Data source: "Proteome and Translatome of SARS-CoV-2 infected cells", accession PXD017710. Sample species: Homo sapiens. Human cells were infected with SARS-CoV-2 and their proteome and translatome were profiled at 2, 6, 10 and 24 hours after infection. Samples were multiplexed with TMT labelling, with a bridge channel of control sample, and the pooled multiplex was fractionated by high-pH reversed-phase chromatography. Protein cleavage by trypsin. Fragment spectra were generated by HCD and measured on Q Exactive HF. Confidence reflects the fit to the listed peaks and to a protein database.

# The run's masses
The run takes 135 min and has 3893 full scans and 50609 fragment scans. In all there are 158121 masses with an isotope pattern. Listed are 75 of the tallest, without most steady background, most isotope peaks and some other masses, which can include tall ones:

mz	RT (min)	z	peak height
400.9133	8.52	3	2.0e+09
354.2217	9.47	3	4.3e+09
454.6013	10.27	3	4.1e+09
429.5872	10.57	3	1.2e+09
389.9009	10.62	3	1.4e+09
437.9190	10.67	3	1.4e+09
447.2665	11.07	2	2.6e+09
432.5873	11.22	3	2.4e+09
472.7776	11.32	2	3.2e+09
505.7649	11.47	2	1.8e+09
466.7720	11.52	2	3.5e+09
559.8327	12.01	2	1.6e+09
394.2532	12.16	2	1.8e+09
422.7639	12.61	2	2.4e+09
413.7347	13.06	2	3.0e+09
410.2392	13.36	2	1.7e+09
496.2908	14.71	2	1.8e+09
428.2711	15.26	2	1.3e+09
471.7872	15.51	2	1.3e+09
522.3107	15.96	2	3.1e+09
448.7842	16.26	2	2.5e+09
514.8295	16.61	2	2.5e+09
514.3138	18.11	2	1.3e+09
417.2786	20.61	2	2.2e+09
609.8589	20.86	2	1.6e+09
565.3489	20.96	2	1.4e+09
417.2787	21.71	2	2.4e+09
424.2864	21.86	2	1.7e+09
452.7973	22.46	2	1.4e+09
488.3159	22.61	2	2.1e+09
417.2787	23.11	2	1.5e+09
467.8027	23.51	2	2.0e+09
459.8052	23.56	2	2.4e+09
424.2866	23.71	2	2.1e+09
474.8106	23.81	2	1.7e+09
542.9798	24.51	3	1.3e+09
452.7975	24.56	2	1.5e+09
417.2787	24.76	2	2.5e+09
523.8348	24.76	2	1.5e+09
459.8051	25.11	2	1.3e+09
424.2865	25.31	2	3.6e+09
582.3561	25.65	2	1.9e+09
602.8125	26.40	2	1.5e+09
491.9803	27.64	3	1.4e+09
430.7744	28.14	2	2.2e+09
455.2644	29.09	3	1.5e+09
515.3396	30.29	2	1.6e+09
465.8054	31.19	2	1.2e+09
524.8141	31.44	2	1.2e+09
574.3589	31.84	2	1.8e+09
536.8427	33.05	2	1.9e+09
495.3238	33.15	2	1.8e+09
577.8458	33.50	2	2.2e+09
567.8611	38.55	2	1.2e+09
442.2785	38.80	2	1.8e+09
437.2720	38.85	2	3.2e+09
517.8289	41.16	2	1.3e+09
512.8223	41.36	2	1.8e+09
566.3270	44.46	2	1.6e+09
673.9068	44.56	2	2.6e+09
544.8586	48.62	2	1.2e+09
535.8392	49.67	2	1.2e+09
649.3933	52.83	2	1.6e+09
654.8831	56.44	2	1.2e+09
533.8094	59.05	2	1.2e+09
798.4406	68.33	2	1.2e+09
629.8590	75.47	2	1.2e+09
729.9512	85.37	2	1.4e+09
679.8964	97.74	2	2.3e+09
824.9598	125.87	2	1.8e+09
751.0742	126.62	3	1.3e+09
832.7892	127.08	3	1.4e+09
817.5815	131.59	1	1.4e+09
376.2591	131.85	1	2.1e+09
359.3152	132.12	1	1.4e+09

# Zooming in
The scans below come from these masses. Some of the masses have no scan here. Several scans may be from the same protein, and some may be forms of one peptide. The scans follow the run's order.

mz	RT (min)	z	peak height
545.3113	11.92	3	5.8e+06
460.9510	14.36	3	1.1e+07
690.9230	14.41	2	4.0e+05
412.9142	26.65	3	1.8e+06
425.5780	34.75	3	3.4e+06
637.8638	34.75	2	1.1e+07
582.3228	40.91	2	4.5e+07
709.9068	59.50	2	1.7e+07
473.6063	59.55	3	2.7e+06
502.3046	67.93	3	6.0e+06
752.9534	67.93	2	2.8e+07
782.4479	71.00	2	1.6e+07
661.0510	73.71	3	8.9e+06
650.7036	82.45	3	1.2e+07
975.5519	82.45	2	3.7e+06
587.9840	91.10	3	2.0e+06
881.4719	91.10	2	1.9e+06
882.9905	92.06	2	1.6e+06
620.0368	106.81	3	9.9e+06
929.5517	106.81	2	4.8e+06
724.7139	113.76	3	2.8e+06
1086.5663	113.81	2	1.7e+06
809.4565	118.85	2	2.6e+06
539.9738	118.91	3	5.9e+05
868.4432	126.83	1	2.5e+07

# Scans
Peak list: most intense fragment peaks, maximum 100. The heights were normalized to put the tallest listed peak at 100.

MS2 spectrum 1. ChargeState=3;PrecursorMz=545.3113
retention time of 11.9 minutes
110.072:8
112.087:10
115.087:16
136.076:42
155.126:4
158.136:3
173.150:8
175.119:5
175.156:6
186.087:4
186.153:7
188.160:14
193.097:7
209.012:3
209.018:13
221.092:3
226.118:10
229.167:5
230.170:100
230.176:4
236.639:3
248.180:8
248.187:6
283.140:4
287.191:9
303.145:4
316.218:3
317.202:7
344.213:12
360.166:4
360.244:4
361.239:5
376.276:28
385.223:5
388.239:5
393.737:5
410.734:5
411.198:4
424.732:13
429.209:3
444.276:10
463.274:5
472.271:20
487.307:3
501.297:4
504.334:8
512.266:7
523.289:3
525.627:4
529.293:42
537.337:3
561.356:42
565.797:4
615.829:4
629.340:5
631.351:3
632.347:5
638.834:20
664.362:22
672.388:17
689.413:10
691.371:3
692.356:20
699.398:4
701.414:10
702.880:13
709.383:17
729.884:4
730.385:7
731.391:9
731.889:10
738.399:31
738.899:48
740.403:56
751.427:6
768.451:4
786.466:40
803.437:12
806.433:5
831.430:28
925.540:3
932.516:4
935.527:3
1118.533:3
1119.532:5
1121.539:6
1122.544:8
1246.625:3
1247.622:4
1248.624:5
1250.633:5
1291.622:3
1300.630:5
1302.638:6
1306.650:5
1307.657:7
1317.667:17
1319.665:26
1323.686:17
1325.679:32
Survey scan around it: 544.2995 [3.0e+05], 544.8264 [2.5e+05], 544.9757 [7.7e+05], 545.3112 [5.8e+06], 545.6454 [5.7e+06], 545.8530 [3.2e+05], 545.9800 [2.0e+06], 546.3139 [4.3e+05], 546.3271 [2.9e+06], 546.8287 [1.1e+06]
Peak annotations: 376.276 -> y1; 504.334 -> y2; 561.356 -> y3; 689.413 -> y4; 786.466 -> y5; 393.737 -> y5^2; 287.191 -> b1; 344.213 -> b2; 472.271 -> b3; 529.293 -> b4; 692.356 -> b5; 424.732 -> b6^2; 565.797 -> b9^2; 487.307 -> y2-NH3; 672.388 -> y4-NH3; 385.223 -> y5-NH3^2; 925.540 -> y6-NH3; 463.274 -> y6-NH3^2; 512.266 -> b4-NH3; 831.430 -> b6-NH3; 316.218 -> a2; 444.276 -> a3; 501.297 -> a4; 664.362 -> a5; 283.140 -> int(PQG); 411.198 -> int(PQGQ); 112.087 -> immonium R-NH3; 136.076 -> immonium Y; 230.170 -> whole tag
Sequences that fit: {"[+229.1629]-GGQGYRPQGQK[+229.1629]": "99%"}

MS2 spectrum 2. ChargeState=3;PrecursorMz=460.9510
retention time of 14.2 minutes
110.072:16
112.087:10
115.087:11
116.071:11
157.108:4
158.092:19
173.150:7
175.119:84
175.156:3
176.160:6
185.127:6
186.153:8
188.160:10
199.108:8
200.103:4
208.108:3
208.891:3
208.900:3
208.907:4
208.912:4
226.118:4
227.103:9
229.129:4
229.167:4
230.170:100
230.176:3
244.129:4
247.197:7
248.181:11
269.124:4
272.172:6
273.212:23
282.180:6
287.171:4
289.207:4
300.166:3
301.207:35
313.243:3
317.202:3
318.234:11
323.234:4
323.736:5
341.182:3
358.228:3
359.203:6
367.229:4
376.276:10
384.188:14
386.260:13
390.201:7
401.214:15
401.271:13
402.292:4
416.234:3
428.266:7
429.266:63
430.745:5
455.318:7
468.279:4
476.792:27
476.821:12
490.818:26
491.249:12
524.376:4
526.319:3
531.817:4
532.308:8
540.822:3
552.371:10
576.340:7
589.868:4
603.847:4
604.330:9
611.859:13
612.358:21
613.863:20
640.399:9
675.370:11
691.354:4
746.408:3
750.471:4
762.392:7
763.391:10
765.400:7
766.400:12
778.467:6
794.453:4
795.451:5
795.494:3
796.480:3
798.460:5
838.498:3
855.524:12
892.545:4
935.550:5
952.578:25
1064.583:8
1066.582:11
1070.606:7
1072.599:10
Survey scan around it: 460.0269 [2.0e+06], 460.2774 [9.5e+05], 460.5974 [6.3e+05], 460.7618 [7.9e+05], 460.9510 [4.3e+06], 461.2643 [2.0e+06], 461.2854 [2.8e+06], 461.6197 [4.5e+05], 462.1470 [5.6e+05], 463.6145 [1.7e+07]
Peak annotations: 175.119 -> y1; 401.214 -> y3; 855.524 -> y5; 428.266 -> y5^2; 952.578 -> y6; 476.792 -> y6^2; 540.822 -> y7^2; 301.207 -> b1; 429.266 -> b2; 526.319 -> b3; 490.818 -> b5^2; 157.108 -> y1-H2O; 158.092 -> y1-NH3; 384.188 -> y3-NH3; 838.498 -> y5-NH3; 935.550 -> y6-NH3; 468.279 -> y6-NH3^2; 531.817 -> y7-H2O^2; 532.308 -> y7-NH3^2; 273.212 -> a1; 401.271 -> a2; 552.371 -> int(PPK[+229.1629]); 778.467 -> int(PPK[+229.1629]PE); 112.087 -> immonium R-NH3; 230.170 -> whole tag
Sequences that fit: {"[+229.1629]-AQPPK[+229.1629]PER": "98%"}

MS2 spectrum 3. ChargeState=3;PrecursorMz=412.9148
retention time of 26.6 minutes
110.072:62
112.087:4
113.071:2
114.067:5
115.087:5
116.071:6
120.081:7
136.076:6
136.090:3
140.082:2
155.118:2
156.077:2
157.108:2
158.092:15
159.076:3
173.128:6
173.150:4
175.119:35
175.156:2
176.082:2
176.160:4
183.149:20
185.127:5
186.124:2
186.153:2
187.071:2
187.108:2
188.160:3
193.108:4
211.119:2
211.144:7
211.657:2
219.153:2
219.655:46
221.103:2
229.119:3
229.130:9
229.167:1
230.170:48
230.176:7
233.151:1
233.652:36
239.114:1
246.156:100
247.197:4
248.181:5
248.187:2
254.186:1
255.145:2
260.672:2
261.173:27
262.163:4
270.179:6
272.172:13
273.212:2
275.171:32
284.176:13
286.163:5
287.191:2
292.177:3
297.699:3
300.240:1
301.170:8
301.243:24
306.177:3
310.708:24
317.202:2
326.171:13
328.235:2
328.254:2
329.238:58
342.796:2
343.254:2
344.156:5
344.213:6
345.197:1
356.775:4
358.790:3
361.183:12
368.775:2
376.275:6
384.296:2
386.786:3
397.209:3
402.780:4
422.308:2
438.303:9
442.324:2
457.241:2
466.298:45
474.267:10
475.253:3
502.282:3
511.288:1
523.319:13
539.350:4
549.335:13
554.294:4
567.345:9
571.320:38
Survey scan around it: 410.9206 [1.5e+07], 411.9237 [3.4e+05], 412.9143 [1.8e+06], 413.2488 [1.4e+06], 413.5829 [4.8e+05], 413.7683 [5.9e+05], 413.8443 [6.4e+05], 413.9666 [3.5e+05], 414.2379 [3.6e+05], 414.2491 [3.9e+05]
Peak annotations: 175.119 -> y1; 246.156 -> y2; 361.183 -> y3; 474.267 -> y4; 571.320 -> y5; 286.163 -> y5^2; 329.238 -> b1; 466.298 -> b2; 233.652 -> b2^2; 567.345 -> b3; 284.176 -> b3^2; 157.108 -> y1-H2O; 158.092 -> y1-NH3; 229.130 -> y2-NH3; 344.156 -> y3-NH3; 457.241 -> y4-NH3; 554.294 -> y5-NH3; 549.335 -> b3-H2O; 275.171 -> b3-H2O^2; 301.243 -> a1; 438.303 -> a2; 539.350 -> a3; 159.076 -> int(DA-CO); 183.149 -> int(PL-CO); 187.071 -> int(DA); 211.119 -> int(HT-CO); 211.144 -> int(PL); 221.103 -> int(HT-H2O); 229.119 -> int(LD); 239.114 -> int(HT); 326.171 -> int(PLD); 397.209 -> int(PLDA); 110.072 -> immonium H; 112.087 -> immonium R-NH3; 230.170 -> whole tag
Sequences that fit: {"[+229.1629]-VHTVPLDAR": "99%"}

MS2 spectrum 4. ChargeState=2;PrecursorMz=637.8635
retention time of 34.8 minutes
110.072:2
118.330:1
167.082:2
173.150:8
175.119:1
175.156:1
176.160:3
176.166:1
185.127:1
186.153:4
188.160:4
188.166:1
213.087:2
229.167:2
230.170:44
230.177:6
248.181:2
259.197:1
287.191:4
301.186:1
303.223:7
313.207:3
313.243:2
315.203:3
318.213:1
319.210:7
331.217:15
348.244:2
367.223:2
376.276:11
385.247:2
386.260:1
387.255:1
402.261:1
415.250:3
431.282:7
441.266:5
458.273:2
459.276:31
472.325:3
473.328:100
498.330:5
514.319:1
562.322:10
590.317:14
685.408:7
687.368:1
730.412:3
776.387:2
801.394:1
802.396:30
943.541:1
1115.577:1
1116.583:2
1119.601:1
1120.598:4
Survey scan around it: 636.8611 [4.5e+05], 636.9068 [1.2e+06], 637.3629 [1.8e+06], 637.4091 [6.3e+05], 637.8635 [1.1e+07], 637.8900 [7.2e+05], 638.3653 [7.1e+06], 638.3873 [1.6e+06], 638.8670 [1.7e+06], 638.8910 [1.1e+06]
Peak annotations: 376.276 -> y1; 473.328 -> y2; 685.408 -> y4; 331.217 -> b1; 459.276 -> b2; 590.317 -> b3; 687.368 -> b4; 802.396 -> b5; 441.266 -> b2-H2O; 303.223 -> a1; 431.282 -> a2; 562.322 -> a3; 213.087 -> int(PD); 230.170 -> whole tag
Sequences that fit: {"[+229.1629]-TQMPDPK[+229.1629]": "99%"}

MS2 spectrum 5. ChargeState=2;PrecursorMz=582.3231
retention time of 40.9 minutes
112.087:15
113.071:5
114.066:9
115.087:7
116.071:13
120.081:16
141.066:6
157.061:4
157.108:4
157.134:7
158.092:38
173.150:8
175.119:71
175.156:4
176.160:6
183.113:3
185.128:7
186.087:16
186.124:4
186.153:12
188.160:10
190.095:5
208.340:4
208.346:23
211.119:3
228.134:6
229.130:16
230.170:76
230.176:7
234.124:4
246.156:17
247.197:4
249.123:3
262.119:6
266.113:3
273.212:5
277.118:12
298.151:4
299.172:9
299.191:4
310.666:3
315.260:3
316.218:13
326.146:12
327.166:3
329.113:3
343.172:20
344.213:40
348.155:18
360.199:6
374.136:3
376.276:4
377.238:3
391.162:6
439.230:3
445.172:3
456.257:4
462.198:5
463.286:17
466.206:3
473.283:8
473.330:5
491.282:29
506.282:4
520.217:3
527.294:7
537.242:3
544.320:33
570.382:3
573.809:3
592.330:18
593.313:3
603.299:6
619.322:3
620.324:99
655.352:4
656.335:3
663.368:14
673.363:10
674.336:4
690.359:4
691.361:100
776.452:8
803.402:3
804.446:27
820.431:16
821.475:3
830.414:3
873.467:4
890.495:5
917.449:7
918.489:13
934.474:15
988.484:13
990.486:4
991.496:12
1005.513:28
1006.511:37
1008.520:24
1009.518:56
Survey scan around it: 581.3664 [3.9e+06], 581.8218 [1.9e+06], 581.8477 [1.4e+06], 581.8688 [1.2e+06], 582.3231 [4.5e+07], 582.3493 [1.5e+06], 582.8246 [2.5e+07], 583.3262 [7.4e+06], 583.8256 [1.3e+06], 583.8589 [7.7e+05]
Peak annotations: 175.119 -> y1; 246.156 -> y2; 360.199 -> y3; 473.283 -> y4; 544.320 -> y5; 673.363 -> y6; 820.431 -> y7; 344.213 -> b1; 491.282 -> b2; 620.324 -> b3; 691.361 -> b4; 804.446 -> b5; 918.489 -> b6; 157.108 -> y1-H2O; 158.092 -> y1-NH3; 229.130 -> y2-NH3; 343.172 -> y3-NH3; 456.257 -> y4-NH3; 527.294 -> y5-NH3; 655.352 -> y6-H2O; 656.335 -> y6-NH3; 803.402 -> y7-NH3; 603.299 -> b3-NH3; 674.336 -> b4-NH3; 316.218 -> a1; 463.286 -> a2; 592.330 -> a3; 663.368 -> a4; 776.452 -> a5; 890.495 -> a6; 573.809 -> parent-NH3^2; 157.134 -> int(AL-CO); 185.128 -> int(AL); 186.087 -> int(NA); 228.134 -> int(LN); 249.123 -> int(FE-CO); 277.118 -> int(FE); 299.172 -> int(ALN); 348.155 -> int(FEA); 112.087 -> immonium R-NH3; 120.081 -> immonium F; 230.170 -> whole tag
Sequences that fit: {"[+229.1629]-NFEALNAR": "99%"}

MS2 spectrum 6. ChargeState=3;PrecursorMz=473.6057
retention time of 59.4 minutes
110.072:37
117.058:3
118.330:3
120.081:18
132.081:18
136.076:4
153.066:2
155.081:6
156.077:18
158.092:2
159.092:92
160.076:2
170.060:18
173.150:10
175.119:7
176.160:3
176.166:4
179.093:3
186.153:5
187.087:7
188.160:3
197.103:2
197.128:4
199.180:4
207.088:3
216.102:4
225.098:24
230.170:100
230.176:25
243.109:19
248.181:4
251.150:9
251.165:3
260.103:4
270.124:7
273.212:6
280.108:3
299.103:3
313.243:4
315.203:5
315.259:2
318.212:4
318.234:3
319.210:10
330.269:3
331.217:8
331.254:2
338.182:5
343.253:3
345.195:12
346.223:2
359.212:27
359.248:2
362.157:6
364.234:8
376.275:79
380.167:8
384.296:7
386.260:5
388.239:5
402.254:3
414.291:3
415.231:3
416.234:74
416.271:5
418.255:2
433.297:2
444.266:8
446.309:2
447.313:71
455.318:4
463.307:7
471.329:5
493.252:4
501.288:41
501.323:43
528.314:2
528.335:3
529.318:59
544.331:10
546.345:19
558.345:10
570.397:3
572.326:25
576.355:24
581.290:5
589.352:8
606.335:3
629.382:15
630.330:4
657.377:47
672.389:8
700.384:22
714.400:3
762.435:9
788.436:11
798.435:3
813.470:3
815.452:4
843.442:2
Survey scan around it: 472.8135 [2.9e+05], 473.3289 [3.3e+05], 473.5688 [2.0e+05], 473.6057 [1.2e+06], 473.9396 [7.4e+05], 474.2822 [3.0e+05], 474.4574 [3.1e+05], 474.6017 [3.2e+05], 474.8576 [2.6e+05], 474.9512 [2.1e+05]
Peak annotations: 376.275 -> y1; 447.313 -> y2; 576.355 -> y3; 762.435 -> y4; 359.212 -> b1; 416.234 -> b2; 529.318 -> b3; 657.377 -> b4; 359.248 -> y1-NH3; 558.345 -> y3-H2O; 331.217 -> a1; 388.239 -> a2; 501.323 -> a3; 629.382 -> a4; 159.092 -> immonium W; 230.170 -> whole tag
Sequences that fit: {"[+229.1629]-EGIQWEAK[+229.1629]": "99%"}

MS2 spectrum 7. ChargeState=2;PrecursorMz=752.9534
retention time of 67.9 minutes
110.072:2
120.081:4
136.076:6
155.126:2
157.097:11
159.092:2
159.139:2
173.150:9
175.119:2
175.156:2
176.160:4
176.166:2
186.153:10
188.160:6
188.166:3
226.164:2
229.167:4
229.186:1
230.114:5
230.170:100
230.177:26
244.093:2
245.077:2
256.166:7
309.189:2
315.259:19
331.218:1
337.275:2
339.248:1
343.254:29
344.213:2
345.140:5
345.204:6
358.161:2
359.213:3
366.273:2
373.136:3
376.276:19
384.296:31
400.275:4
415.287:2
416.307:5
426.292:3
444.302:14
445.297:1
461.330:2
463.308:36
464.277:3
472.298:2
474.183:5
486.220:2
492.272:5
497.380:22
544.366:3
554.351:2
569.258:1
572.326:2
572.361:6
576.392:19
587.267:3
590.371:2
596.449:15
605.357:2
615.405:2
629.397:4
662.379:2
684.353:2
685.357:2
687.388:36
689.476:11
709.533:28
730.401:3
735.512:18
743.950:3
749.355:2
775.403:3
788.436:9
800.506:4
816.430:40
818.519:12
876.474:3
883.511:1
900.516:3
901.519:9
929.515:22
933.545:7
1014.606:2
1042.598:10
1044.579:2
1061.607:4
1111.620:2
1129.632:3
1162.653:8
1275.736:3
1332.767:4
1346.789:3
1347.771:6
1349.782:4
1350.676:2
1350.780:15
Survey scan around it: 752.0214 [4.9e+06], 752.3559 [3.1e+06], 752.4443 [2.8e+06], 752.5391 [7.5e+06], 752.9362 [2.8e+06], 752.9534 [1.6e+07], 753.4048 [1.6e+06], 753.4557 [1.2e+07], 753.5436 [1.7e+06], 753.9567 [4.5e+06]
Peak annotations: 376.276 -> y1; 463.308 -> y2; 576.392 -> y3; 689.476 -> y4; 818.519 -> y5; 933.545 -> y6; 1061.607 -> y7; 1162.653 -> y8; 343.254 -> b1; 444.302 -> b2; 572.361 -> b3; 687.388 -> b4; 816.430 -> b5; 929.515 -> b6; 1042.598 -> b7; 1129.632 -> b8; 445.297 -> y2-H2O; 800.506 -> y5-H2O; 1044.579 -> y7-NH3; 426.292 -> b2-H2O; 554.351 -> b3-H2O; 1111.620 -> b8-H2O; 315.259 -> a1; 416.307 -> a2; 544.366 -> a3; 788.436 -> a5; 901.519 -> a6; 1014.606 -> a7; 743.950 -> parent-H2O^2; 230.114 -> int(TQ); 244.093 -> int(QD); 245.077 -> int(DE); 345.140 -> int(TQD); 358.161 -> int(DEI); 373.136 -> int(QDE); 474.183 -> int(TQDE); 486.220 -> int(QDEI); 230.170 -> whole tag
Sequences that fit: {"[+229.1629]-LTQDEIISK[+229.1629]": "99%"}

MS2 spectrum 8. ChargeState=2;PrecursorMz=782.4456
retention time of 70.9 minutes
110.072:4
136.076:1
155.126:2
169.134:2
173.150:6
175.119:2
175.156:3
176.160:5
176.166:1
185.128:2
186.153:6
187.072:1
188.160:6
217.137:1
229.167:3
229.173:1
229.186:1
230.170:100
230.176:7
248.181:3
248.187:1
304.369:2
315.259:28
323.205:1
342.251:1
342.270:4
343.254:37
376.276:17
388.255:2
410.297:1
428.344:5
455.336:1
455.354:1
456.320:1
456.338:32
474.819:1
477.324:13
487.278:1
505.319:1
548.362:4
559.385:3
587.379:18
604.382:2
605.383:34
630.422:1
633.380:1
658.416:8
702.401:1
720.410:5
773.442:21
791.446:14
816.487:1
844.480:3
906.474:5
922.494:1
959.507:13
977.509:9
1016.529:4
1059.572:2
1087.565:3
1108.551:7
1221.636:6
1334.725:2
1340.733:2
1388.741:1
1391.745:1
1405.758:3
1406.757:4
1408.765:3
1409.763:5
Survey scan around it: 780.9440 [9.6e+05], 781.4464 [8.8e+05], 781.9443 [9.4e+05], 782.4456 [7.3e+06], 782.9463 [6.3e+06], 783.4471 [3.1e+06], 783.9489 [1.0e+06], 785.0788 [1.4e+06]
Peak annotations: 376.276 -> y1; 477.324 -> y2; 548.362 -> y3; 605.383 -> y4; 720.410 -> y5; 791.446 -> y6; 906.474 -> y7; 977.509 -> y8; 1108.551 -> y9; 1221.636 -> y10; 343.254 -> b1; 456.338 -> b2; 587.379 -> b3; 658.416 -> b4; 773.442 -> b5; 844.480 -> b6; 959.507 -> b7; 1016.529 -> b8; 1087.565 -> b9; 702.401 -> y5-H2O; 315.259 -> a1; 428.344 -> a2; 559.385 -> a3; 630.422 -> a4; 816.487 -> a6; 1059.572 -> a9; 187.072 -> int(AD); 230.170 -> whole tag
Sequences that fit: {"[+229.1629]-ILMADADGATK[+229.1629]": "99%"}

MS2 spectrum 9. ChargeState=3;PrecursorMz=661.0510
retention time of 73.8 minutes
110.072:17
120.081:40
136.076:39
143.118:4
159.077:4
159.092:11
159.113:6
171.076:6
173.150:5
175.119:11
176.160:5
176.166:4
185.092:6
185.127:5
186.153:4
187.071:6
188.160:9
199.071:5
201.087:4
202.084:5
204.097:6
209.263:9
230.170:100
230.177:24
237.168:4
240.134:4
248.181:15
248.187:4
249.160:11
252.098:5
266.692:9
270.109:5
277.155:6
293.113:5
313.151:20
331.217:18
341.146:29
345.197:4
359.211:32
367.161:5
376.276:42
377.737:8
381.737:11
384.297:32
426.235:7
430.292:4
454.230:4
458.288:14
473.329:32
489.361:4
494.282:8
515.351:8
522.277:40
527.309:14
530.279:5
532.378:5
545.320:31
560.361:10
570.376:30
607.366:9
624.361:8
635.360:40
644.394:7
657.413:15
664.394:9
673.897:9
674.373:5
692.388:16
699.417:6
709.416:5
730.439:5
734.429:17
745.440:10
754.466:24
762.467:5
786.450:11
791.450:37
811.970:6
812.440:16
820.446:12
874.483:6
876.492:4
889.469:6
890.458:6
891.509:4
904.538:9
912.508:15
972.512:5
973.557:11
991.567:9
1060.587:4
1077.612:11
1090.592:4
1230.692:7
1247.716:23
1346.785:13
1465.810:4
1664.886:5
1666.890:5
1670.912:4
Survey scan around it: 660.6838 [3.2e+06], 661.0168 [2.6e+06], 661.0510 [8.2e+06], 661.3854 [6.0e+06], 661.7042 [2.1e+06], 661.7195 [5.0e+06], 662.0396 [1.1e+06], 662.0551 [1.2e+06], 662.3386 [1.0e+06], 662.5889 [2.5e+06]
Peak annotations: 376.276 -> y1; 532.378 -> y2; 266.692 -> y2^2; 331.217 -> y3^2; 762.467 -> y4; 381.737 -> y4^2; 891.509 -> y5; 1077.612 -> y7; 1247.716 -> y9; 624.361 -> y9^2; 1346.785 -> y10; 673.897 -> y10^2; 730.439 -> y11^2; 811.970 -> y12^2; 359.211 -> b1; 522.277 -> b2; 635.360 -> b3; 734.429 -> b4; 791.450 -> b5; 904.538 -> b6; 991.567 -> b7; 515.351 -> y2-NH3; 644.394 -> y3-NH3; 745.440 -> y4-NH3; 874.483 -> y5-NH3; 1060.587 -> y7-NH3; 1230.692 -> y9-NH3; 973.557 -> b7-H2O; 494.282 -> a2; 607.366 -> a3; 136.076 -> immonium Y; 230.170 -> whole tag
Sequences that fit: {"[+229.1629]-EYIVGLSVETERK[+229.1629]": "99%"}

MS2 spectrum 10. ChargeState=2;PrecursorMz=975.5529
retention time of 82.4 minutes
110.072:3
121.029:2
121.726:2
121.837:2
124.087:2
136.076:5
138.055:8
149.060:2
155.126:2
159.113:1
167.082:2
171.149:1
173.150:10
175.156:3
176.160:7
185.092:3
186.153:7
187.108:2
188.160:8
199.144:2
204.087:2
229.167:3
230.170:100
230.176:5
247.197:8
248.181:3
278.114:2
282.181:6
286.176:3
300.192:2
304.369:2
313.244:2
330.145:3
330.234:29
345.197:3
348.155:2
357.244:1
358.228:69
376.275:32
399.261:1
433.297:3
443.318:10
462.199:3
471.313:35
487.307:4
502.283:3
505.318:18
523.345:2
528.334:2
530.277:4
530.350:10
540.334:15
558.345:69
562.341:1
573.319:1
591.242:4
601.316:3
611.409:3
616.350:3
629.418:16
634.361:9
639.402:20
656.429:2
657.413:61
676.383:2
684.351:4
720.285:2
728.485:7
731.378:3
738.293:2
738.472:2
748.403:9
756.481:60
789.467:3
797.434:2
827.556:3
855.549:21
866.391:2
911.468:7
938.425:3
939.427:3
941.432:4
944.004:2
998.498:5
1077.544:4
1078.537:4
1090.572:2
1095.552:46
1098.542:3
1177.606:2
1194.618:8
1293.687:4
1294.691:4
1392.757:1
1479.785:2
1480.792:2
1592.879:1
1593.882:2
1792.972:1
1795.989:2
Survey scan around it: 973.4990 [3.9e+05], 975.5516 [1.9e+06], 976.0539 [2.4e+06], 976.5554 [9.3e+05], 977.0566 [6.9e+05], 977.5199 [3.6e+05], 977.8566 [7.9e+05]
Peak annotations: 376.275 -> y1; 505.318 -> y2; 634.361 -> y3; 748.403 -> y4; 911.468 -> y5; 998.498 -> y6; 1095.552 -> y7; 1194.618 -> y8; 1293.687 -> y9; 1392.757 -> y10; 1479.785 -> y11; 1592.879 -> y12; 358.228 -> b1; 471.313 -> b2; 558.345 -> b3; 657.413 -> b4; 756.481 -> b5; 855.549 -> b6; 487.307 -> y2-H2O; 616.350 -> y3-H2O; 731.378 -> y4-NH3; 1077.544 -> y7-H2O; 540.334 -> b3-H2O; 639.402 -> b4-H2O; 738.472 -> b5-H2O; 330.234 -> a1; 443.318 -> a2; 530.350 -> a3; 629.418 -> a4; 728.485 -> a5; 827.556 -> a6; 159.113 -> int(SV-CO); 167.082 -> int(PS-H2O); 171.149 -> int(VV-CO); 185.092 -> int(PS); 187.108 -> int(SV); 199.144 -> int(VV); 278.114 -> int(YN); 282.181 -> int(LSV-H2O); 286.176 -> int(SVV); 300.192 -> int(LSV); 330.145 -> int(PSY-H2O); 348.155 -> int(PSY); 399.261 -> int(LSVV); 462.199 -> int(PSYN); 591.242 -> int(PSYNE); 720.285 -> int(PSYNEE); 136.076 -> immonium Y; 230.170 -> whole tag; 1294.691 -> y9+i; 1480.792 -> y11+i; 1593.882 -> y12+i
Sequences that fit: {"[+229.1629]-QLSVVVPSYNEEK[+229.1629]": "99%"}

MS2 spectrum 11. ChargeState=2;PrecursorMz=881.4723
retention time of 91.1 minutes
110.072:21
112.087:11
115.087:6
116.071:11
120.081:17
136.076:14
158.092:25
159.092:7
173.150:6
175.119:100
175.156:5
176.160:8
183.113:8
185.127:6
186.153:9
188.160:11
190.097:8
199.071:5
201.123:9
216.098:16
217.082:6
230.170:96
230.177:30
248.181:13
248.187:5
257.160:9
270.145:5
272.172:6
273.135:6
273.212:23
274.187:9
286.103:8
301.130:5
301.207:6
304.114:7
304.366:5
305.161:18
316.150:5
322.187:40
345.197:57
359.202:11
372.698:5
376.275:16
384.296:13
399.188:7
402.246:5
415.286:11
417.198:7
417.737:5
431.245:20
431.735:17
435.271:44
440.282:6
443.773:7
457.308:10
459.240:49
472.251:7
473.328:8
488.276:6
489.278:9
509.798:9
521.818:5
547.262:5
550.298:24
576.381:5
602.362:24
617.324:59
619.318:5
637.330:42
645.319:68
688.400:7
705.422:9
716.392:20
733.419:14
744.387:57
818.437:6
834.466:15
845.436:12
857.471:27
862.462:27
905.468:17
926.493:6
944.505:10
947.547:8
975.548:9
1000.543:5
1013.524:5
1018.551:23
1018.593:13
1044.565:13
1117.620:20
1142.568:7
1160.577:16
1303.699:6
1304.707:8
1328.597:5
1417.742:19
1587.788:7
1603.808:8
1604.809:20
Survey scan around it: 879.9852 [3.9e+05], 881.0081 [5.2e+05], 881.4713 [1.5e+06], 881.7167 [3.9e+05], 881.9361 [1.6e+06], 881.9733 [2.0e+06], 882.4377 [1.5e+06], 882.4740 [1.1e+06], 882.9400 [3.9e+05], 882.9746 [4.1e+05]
Peak annotations: 175.119 -> y1; 274.187 -> y2; 402.246 -> y3; 489.278 -> y4; 602.362 -> y5; 818.437 -> y7; 905.468 -> y8; 1018.551 -> y9; 1117.620 -> y10; 1303.699 -> y11; 1417.742 -> y12; 345.197 -> b1; 459.240 -> b2; 645.319 -> b3; 744.387 -> b4; 857.471 -> b5; 944.505 -> b6; 1160.577 -> b8; 158.092 -> y1-NH3; 257.160 -> y2-NH3; 472.251 -> y4-NH3; 1000.543 -> y9-H2O; 926.493 -> b6-H2O; 1013.524 -> b7-H2O; 1142.568 -> b8-H2O; 431.245 -> a2; 617.324 -> a3; 716.392 -> a4; 183.113 -> int(LS-H2O); 199.071 -> int(SE-H2O); 201.123 -> int(LS); 216.098 -> int(SQ); 217.082 -> int(SE); 273.135 -> int(NW-CO); 286.103 -> int(SSE-H2O); 301.130 -> int(NW); 304.114 -> int(SSE); 417.198 -> int(LSSE); 112.087 -> immonium R-NH3; 159.092 -> immonium W; 230.170 -> whole tag; 1304.707 -> y11+i
Sequences that fit: {"[+229.1629]-DNWVLSSEISQVR": "99%"}

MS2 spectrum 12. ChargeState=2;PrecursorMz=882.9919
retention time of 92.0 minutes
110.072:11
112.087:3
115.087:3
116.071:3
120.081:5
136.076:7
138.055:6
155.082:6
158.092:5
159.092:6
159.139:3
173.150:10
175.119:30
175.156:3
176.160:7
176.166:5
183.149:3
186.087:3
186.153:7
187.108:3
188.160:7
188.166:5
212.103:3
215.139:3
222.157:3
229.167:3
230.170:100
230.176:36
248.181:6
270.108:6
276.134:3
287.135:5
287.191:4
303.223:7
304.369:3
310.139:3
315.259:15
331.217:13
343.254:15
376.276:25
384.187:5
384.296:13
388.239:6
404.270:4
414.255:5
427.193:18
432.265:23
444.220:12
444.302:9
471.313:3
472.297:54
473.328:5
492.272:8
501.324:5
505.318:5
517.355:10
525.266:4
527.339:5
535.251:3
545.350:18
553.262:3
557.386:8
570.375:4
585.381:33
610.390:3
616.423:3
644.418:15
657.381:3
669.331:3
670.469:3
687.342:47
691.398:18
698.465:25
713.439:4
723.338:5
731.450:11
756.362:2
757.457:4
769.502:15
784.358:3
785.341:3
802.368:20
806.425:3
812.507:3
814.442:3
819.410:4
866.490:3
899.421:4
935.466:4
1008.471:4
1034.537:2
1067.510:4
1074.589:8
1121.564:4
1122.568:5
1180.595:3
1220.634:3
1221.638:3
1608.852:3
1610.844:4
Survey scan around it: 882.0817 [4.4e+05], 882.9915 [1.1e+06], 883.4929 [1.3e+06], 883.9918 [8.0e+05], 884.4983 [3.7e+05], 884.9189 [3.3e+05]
Peak annotations: 376.276 -> y1; 505.318 -> y2; 691.398 -> y3; 806.425 -> y4; 935.466 -> y5; 1034.537 -> y6; 1121.564 -> y7; 1220.634 -> y8; 331.217 -> b1; 432.265 -> b2; 545.350 -> b3; 644.418 -> b4; 731.450 -> b5; 1074.589 -> b8; 414.255 -> b2-H2O; 527.339 -> b3-H2O; 713.439 -> b5-H2O; 812.507 -> b6-H2O; 303.223 -> a1; 404.270 -> a2; 517.355 -> a3; 616.423 -> a4; 159.092 -> immonium W; 230.170 -> whole tag; 1122.568 -> y7+i; 1221.638 -> y8+i
Sequences that fit: {"[+229.1629]-TTIVSVEDWEK[+229.1629]": "99%"}

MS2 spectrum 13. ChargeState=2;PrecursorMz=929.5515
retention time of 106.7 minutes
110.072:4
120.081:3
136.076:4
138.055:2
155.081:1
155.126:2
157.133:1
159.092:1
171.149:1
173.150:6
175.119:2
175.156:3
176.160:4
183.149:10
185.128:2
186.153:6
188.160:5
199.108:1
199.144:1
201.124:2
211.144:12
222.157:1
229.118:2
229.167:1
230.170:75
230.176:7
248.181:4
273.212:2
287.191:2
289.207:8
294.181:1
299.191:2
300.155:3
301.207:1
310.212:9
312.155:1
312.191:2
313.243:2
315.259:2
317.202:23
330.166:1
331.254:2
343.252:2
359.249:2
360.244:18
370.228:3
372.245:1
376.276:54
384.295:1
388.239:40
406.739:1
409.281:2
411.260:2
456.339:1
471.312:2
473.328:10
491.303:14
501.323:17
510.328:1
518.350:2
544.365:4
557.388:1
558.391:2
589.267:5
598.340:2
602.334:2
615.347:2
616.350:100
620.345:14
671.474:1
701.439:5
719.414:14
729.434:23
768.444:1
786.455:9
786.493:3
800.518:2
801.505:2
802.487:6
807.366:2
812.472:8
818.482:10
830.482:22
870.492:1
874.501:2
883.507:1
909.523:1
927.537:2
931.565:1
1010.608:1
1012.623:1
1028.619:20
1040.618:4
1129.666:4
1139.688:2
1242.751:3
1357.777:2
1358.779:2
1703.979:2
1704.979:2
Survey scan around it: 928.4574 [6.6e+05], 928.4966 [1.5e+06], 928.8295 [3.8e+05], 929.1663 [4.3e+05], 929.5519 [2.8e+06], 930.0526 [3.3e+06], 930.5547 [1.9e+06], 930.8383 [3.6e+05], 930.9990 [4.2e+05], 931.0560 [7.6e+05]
Peak annotations: 376.276 -> y1; 491.303 -> y2; 620.345 -> y3; 719.414 -> y4; 818.482 -> y5; 931.565 -> y6; 1028.619 -> y7; 1129.666 -> y8; 1242.751 -> y9; 1357.777 -> y10; 317.202 -> b1; 388.239 -> b2; 501.323 -> b3; 616.350 -> b4; 729.434 -> b5; 830.482 -> b6; 927.537 -> b7; 1040.618 -> b8; 1139.688 -> b9; 359.249 -> y1-NH3; 602.334 -> y3-H2O; 1010.608 -> y7-H2O; 370.228 -> b2-H2O; 598.340 -> b4-H2O; 812.472 -> b6-H2O; 909.523 -> b7-H2O; 289.207 -> a1; 360.244 -> a2; 473.328 -> a3; 701.439 -> a5; 802.487 -> a6; 1012.623 -> a8; 157.133 -> int(AI-CO); 171.149 -> int(VV-CO); 183.149 -> int(PI-CO); 185.128 -> int(AI); 199.108 -> int(TP); 199.144 -> int(VV); 201.124 -> int(ID-CO); 211.144 -> int(PI); 229.118 -> int(ID); 294.181 -> int(LTP-H2O); 300.155 -> int(AID); 310.212 -> int(PIV); 312.155 -> int(DLT-H2O); 312.191 -> int(LTP); 330.166 -> int(DLT); 409.281 -> int(PIVV); 411.260 -> int(TPIV); 230.170 -> whole tag; 1358.779 -> y10+i
Sequences that fit: {"[+229.1629]-SAIDLTPIVVEDK[+229.1629]": "99%"}

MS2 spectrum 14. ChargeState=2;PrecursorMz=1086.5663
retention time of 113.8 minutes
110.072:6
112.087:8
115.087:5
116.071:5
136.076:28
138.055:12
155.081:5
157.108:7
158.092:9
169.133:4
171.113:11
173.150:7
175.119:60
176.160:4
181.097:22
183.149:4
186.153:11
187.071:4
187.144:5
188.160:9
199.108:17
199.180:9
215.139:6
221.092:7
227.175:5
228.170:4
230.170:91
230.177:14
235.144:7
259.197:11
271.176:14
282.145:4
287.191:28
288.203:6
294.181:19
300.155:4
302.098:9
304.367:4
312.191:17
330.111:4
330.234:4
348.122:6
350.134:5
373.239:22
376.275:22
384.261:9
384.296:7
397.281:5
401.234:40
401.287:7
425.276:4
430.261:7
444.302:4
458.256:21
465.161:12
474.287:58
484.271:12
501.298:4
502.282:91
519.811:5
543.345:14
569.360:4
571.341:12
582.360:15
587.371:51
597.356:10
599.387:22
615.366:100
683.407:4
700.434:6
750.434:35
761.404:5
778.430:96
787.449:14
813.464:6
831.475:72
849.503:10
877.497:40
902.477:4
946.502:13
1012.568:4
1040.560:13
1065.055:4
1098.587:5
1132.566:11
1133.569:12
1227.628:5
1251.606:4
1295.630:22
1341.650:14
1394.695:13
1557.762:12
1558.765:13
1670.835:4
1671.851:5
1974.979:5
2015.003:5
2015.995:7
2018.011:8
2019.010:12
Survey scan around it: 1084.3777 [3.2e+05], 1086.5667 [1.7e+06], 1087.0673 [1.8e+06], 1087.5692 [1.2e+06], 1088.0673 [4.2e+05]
Peak annotations: 175.119 -> y1; 288.203 -> y2; 401.287 -> y3; 599.387 -> y5; 700.434 -> y6; 831.475 -> y7; 946.502 -> y8; 1132.566 -> y10; 1295.630 -> y11; 1394.695 -> y12; 1557.762 -> y13; 1670.835 -> y14; 287.191 -> b1; 401.234 -> b2; 502.282 -> b3; 615.366 -> b4; 778.430 -> b5; 877.497 -> b6; 1040.560 -> b7; 1341.650 -> b10; 157.108 -> y1-H2O; 158.092 -> y1-NH3; 271.176 -> y2-NH3; 384.261 -> y3-NH3; 582.360 -> y5-NH3; 683.407 -> y6-NH3; 813.464 -> y7-H2O; 484.271 -> b3-H2O; 597.356 -> b4-H2O; 761.404 -> b5-NH3; 259.197 -> a1; 373.239 -> a2; 474.287 -> a3; 587.371 -> a4; 750.434 -> a5; 849.503 -> a6; 1012.568 -> a7; 171.113 -> int(TP-CO); 181.097 -> int(TP-H2O); 187.071 -> int(GE); 187.144 -> int(TL-CO); 199.108 -> int(TP); 199.180 -> int(LL-CO); 215.139 -> int(TL); 221.092 -> int(YG); 227.175 -> int(LL); 282.145 -> int(TPT-H2O); 294.181 -> int(PTL-H2O); 300.155 -> int(TPT); 302.098 -> int(GED); 312.191 -> int(PTL); 330.111 -> int(DMT-H2O); 348.122 -> int(DMT); 350.134 -> int(YGE); 425.276 -> int(PTLL); 465.161 -> int(YGED); 112.087 -> immonium R-NH3; 136.076 -> immonium Y; 230.170 -> whole tag; 1133.569 -> y10+i; 1558.765 -> y13+i; 1671.851 -> y14+i
Sequences that fit: {"[+229.1629]-GNTLYVYGEDMTPTLLR": "99%"}

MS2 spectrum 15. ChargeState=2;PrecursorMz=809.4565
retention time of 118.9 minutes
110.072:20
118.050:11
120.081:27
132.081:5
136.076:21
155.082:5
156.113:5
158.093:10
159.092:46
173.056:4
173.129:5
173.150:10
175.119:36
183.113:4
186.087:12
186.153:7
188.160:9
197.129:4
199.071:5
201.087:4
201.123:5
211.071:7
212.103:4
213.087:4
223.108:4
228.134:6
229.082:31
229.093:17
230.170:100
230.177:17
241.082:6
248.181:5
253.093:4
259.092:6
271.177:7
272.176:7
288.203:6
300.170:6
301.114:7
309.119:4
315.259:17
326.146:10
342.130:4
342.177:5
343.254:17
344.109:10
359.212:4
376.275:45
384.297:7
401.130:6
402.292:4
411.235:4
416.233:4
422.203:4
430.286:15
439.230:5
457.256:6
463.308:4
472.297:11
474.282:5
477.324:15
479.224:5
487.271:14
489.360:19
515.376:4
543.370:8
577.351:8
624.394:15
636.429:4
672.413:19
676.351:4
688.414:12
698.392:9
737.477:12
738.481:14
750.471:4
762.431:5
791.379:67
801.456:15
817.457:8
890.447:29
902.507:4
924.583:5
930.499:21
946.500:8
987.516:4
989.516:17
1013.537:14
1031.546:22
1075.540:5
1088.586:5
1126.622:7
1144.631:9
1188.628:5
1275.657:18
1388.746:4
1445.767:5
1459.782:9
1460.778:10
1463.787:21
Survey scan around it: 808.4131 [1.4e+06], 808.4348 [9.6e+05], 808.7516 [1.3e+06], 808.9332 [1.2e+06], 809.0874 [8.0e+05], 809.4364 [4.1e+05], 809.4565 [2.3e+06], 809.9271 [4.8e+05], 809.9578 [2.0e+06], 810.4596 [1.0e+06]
Peak annotations: 175.119 -> y1; 288.203 -> y2; 474.282 -> y3; 688.414 -> y5; 817.457 -> y6; 946.500 -> y7; 1075.540 -> y8; 1188.628 -> y9; 1275.657 -> y10; 343.254 -> b1; 430.286 -> b2; 543.370 -> b3; 672.413 -> b4; 801.456 -> b5; 930.499 -> b6; 1031.546 -> b7; 1144.631 -> b8; 158.093 -> y1-NH3; 271.177 -> y2-NH3; 457.256 -> y3-NH3; 1013.537 -> b7-H2O; 1126.622 -> b8-H2O; 315.259 -> a1; 402.292 -> a2; 515.376 -> a3; 902.507 -> a6; 159.092 -> immonium W; 230.170 -> whole tag
Sequences that fit: {"[+229.1629]-LSLEEETLWLR": "99%"}

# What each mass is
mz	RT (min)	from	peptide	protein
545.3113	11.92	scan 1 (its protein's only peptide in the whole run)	[+229.1629]-GGQGYRPQGQK[+229.1629]	SPATS2 (rests on one peptide)
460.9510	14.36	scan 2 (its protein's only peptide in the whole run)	[+229.1629]-AQPPK[+229.1629]PER	NHSL3 (or a close relative) (rests on one peptide)
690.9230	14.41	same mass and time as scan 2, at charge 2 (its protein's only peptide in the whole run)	[+229.1629]-AQPPK[+229.1629]PER	NHSL3 (or a close relative) (rests on one peptide)
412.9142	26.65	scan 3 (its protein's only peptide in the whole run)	[+229.1629]-VHTVPLDAR	TARBP2 (rests on one peptide)
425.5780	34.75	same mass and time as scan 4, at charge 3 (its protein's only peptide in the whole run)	[+229.1629]-TQMPDPK[+229.1629]	ZNF706 (rests on one peptide)
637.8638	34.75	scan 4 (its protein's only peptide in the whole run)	[+229.1629]-TQMPDPK[+229.1629]	ZNF706 (rests on one peptide)
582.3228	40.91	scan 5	[+229.1629]-NFEALNAR	CHD4
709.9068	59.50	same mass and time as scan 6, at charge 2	[+229.1629]-EGIQWEAK[+229.1629]	CHD4
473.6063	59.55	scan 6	[+229.1629]-EGIQWEAK[+229.1629]	CHD4
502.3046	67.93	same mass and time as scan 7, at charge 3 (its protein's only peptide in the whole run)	[+229.1629]-LTQDEIISK[+229.1629]	KLC1 (rests on one peptide)
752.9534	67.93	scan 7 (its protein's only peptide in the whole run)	[+229.1629]-LTQDEIISK[+229.1629]	KLC1 (rests on one peptide)
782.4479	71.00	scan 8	[+229.1629]-ILMADADGATK[+229.1629]	ALG5
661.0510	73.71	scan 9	[+229.1629]-EYIVGLSVETERK[+229.1629]	COPA
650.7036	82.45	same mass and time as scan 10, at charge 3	[+229.1629]-QLSVVVPSYNEEK[+229.1629]	ALG5
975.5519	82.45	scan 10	[+229.1629]-QLSVVVPSYNEEK[+229.1629]	ALG5
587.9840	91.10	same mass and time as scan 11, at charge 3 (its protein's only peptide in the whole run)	[+229.1629]-DNWVLSSEISQVR	ACOT11 (rests on one peptide)
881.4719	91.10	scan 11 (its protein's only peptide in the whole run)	[+229.1629]-DNWVLSSEISQVR	ACOT11 (rests on one peptide)
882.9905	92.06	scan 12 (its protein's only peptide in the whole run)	[+229.1629]-TTIVSVEDWEK[+229.1629]	RNF123 (rests on one peptide)
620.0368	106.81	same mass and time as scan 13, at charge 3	[+229.1629]-SAIDLTPIVVEDK[+229.1629]	CHD4
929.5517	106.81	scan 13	[+229.1629]-SAIDLTPIVVEDK[+229.1629]	CHD4
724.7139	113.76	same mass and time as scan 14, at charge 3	[+229.1629]-GNTLYVYGEDMTPTLLR	NELFE
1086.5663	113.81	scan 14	[+229.1629]-GNTLYVYGEDMTPTLLR	NELFE
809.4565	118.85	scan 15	[+229.1629]-LSLEEETLWLR	NAA25
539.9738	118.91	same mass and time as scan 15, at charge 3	[+229.1629]-LSLEEETLWLR	NAA25
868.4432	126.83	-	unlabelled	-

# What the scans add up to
- Scans 5, 6 and 13: 3 peptides of Chromodomain-helicase-DNA-binding protein 4 (CHD4, Q14839). These scans cover residues 417-424, 993-1000 and 1648-1660 of its 1912 residues.
- Scans 8 and 10: 2 peptides of Dolichyl-phosphate beta-glucosyltransferase (ALG5, Q9Y673). These scans cover residues 66-78 and 159-169 of its 324 residues.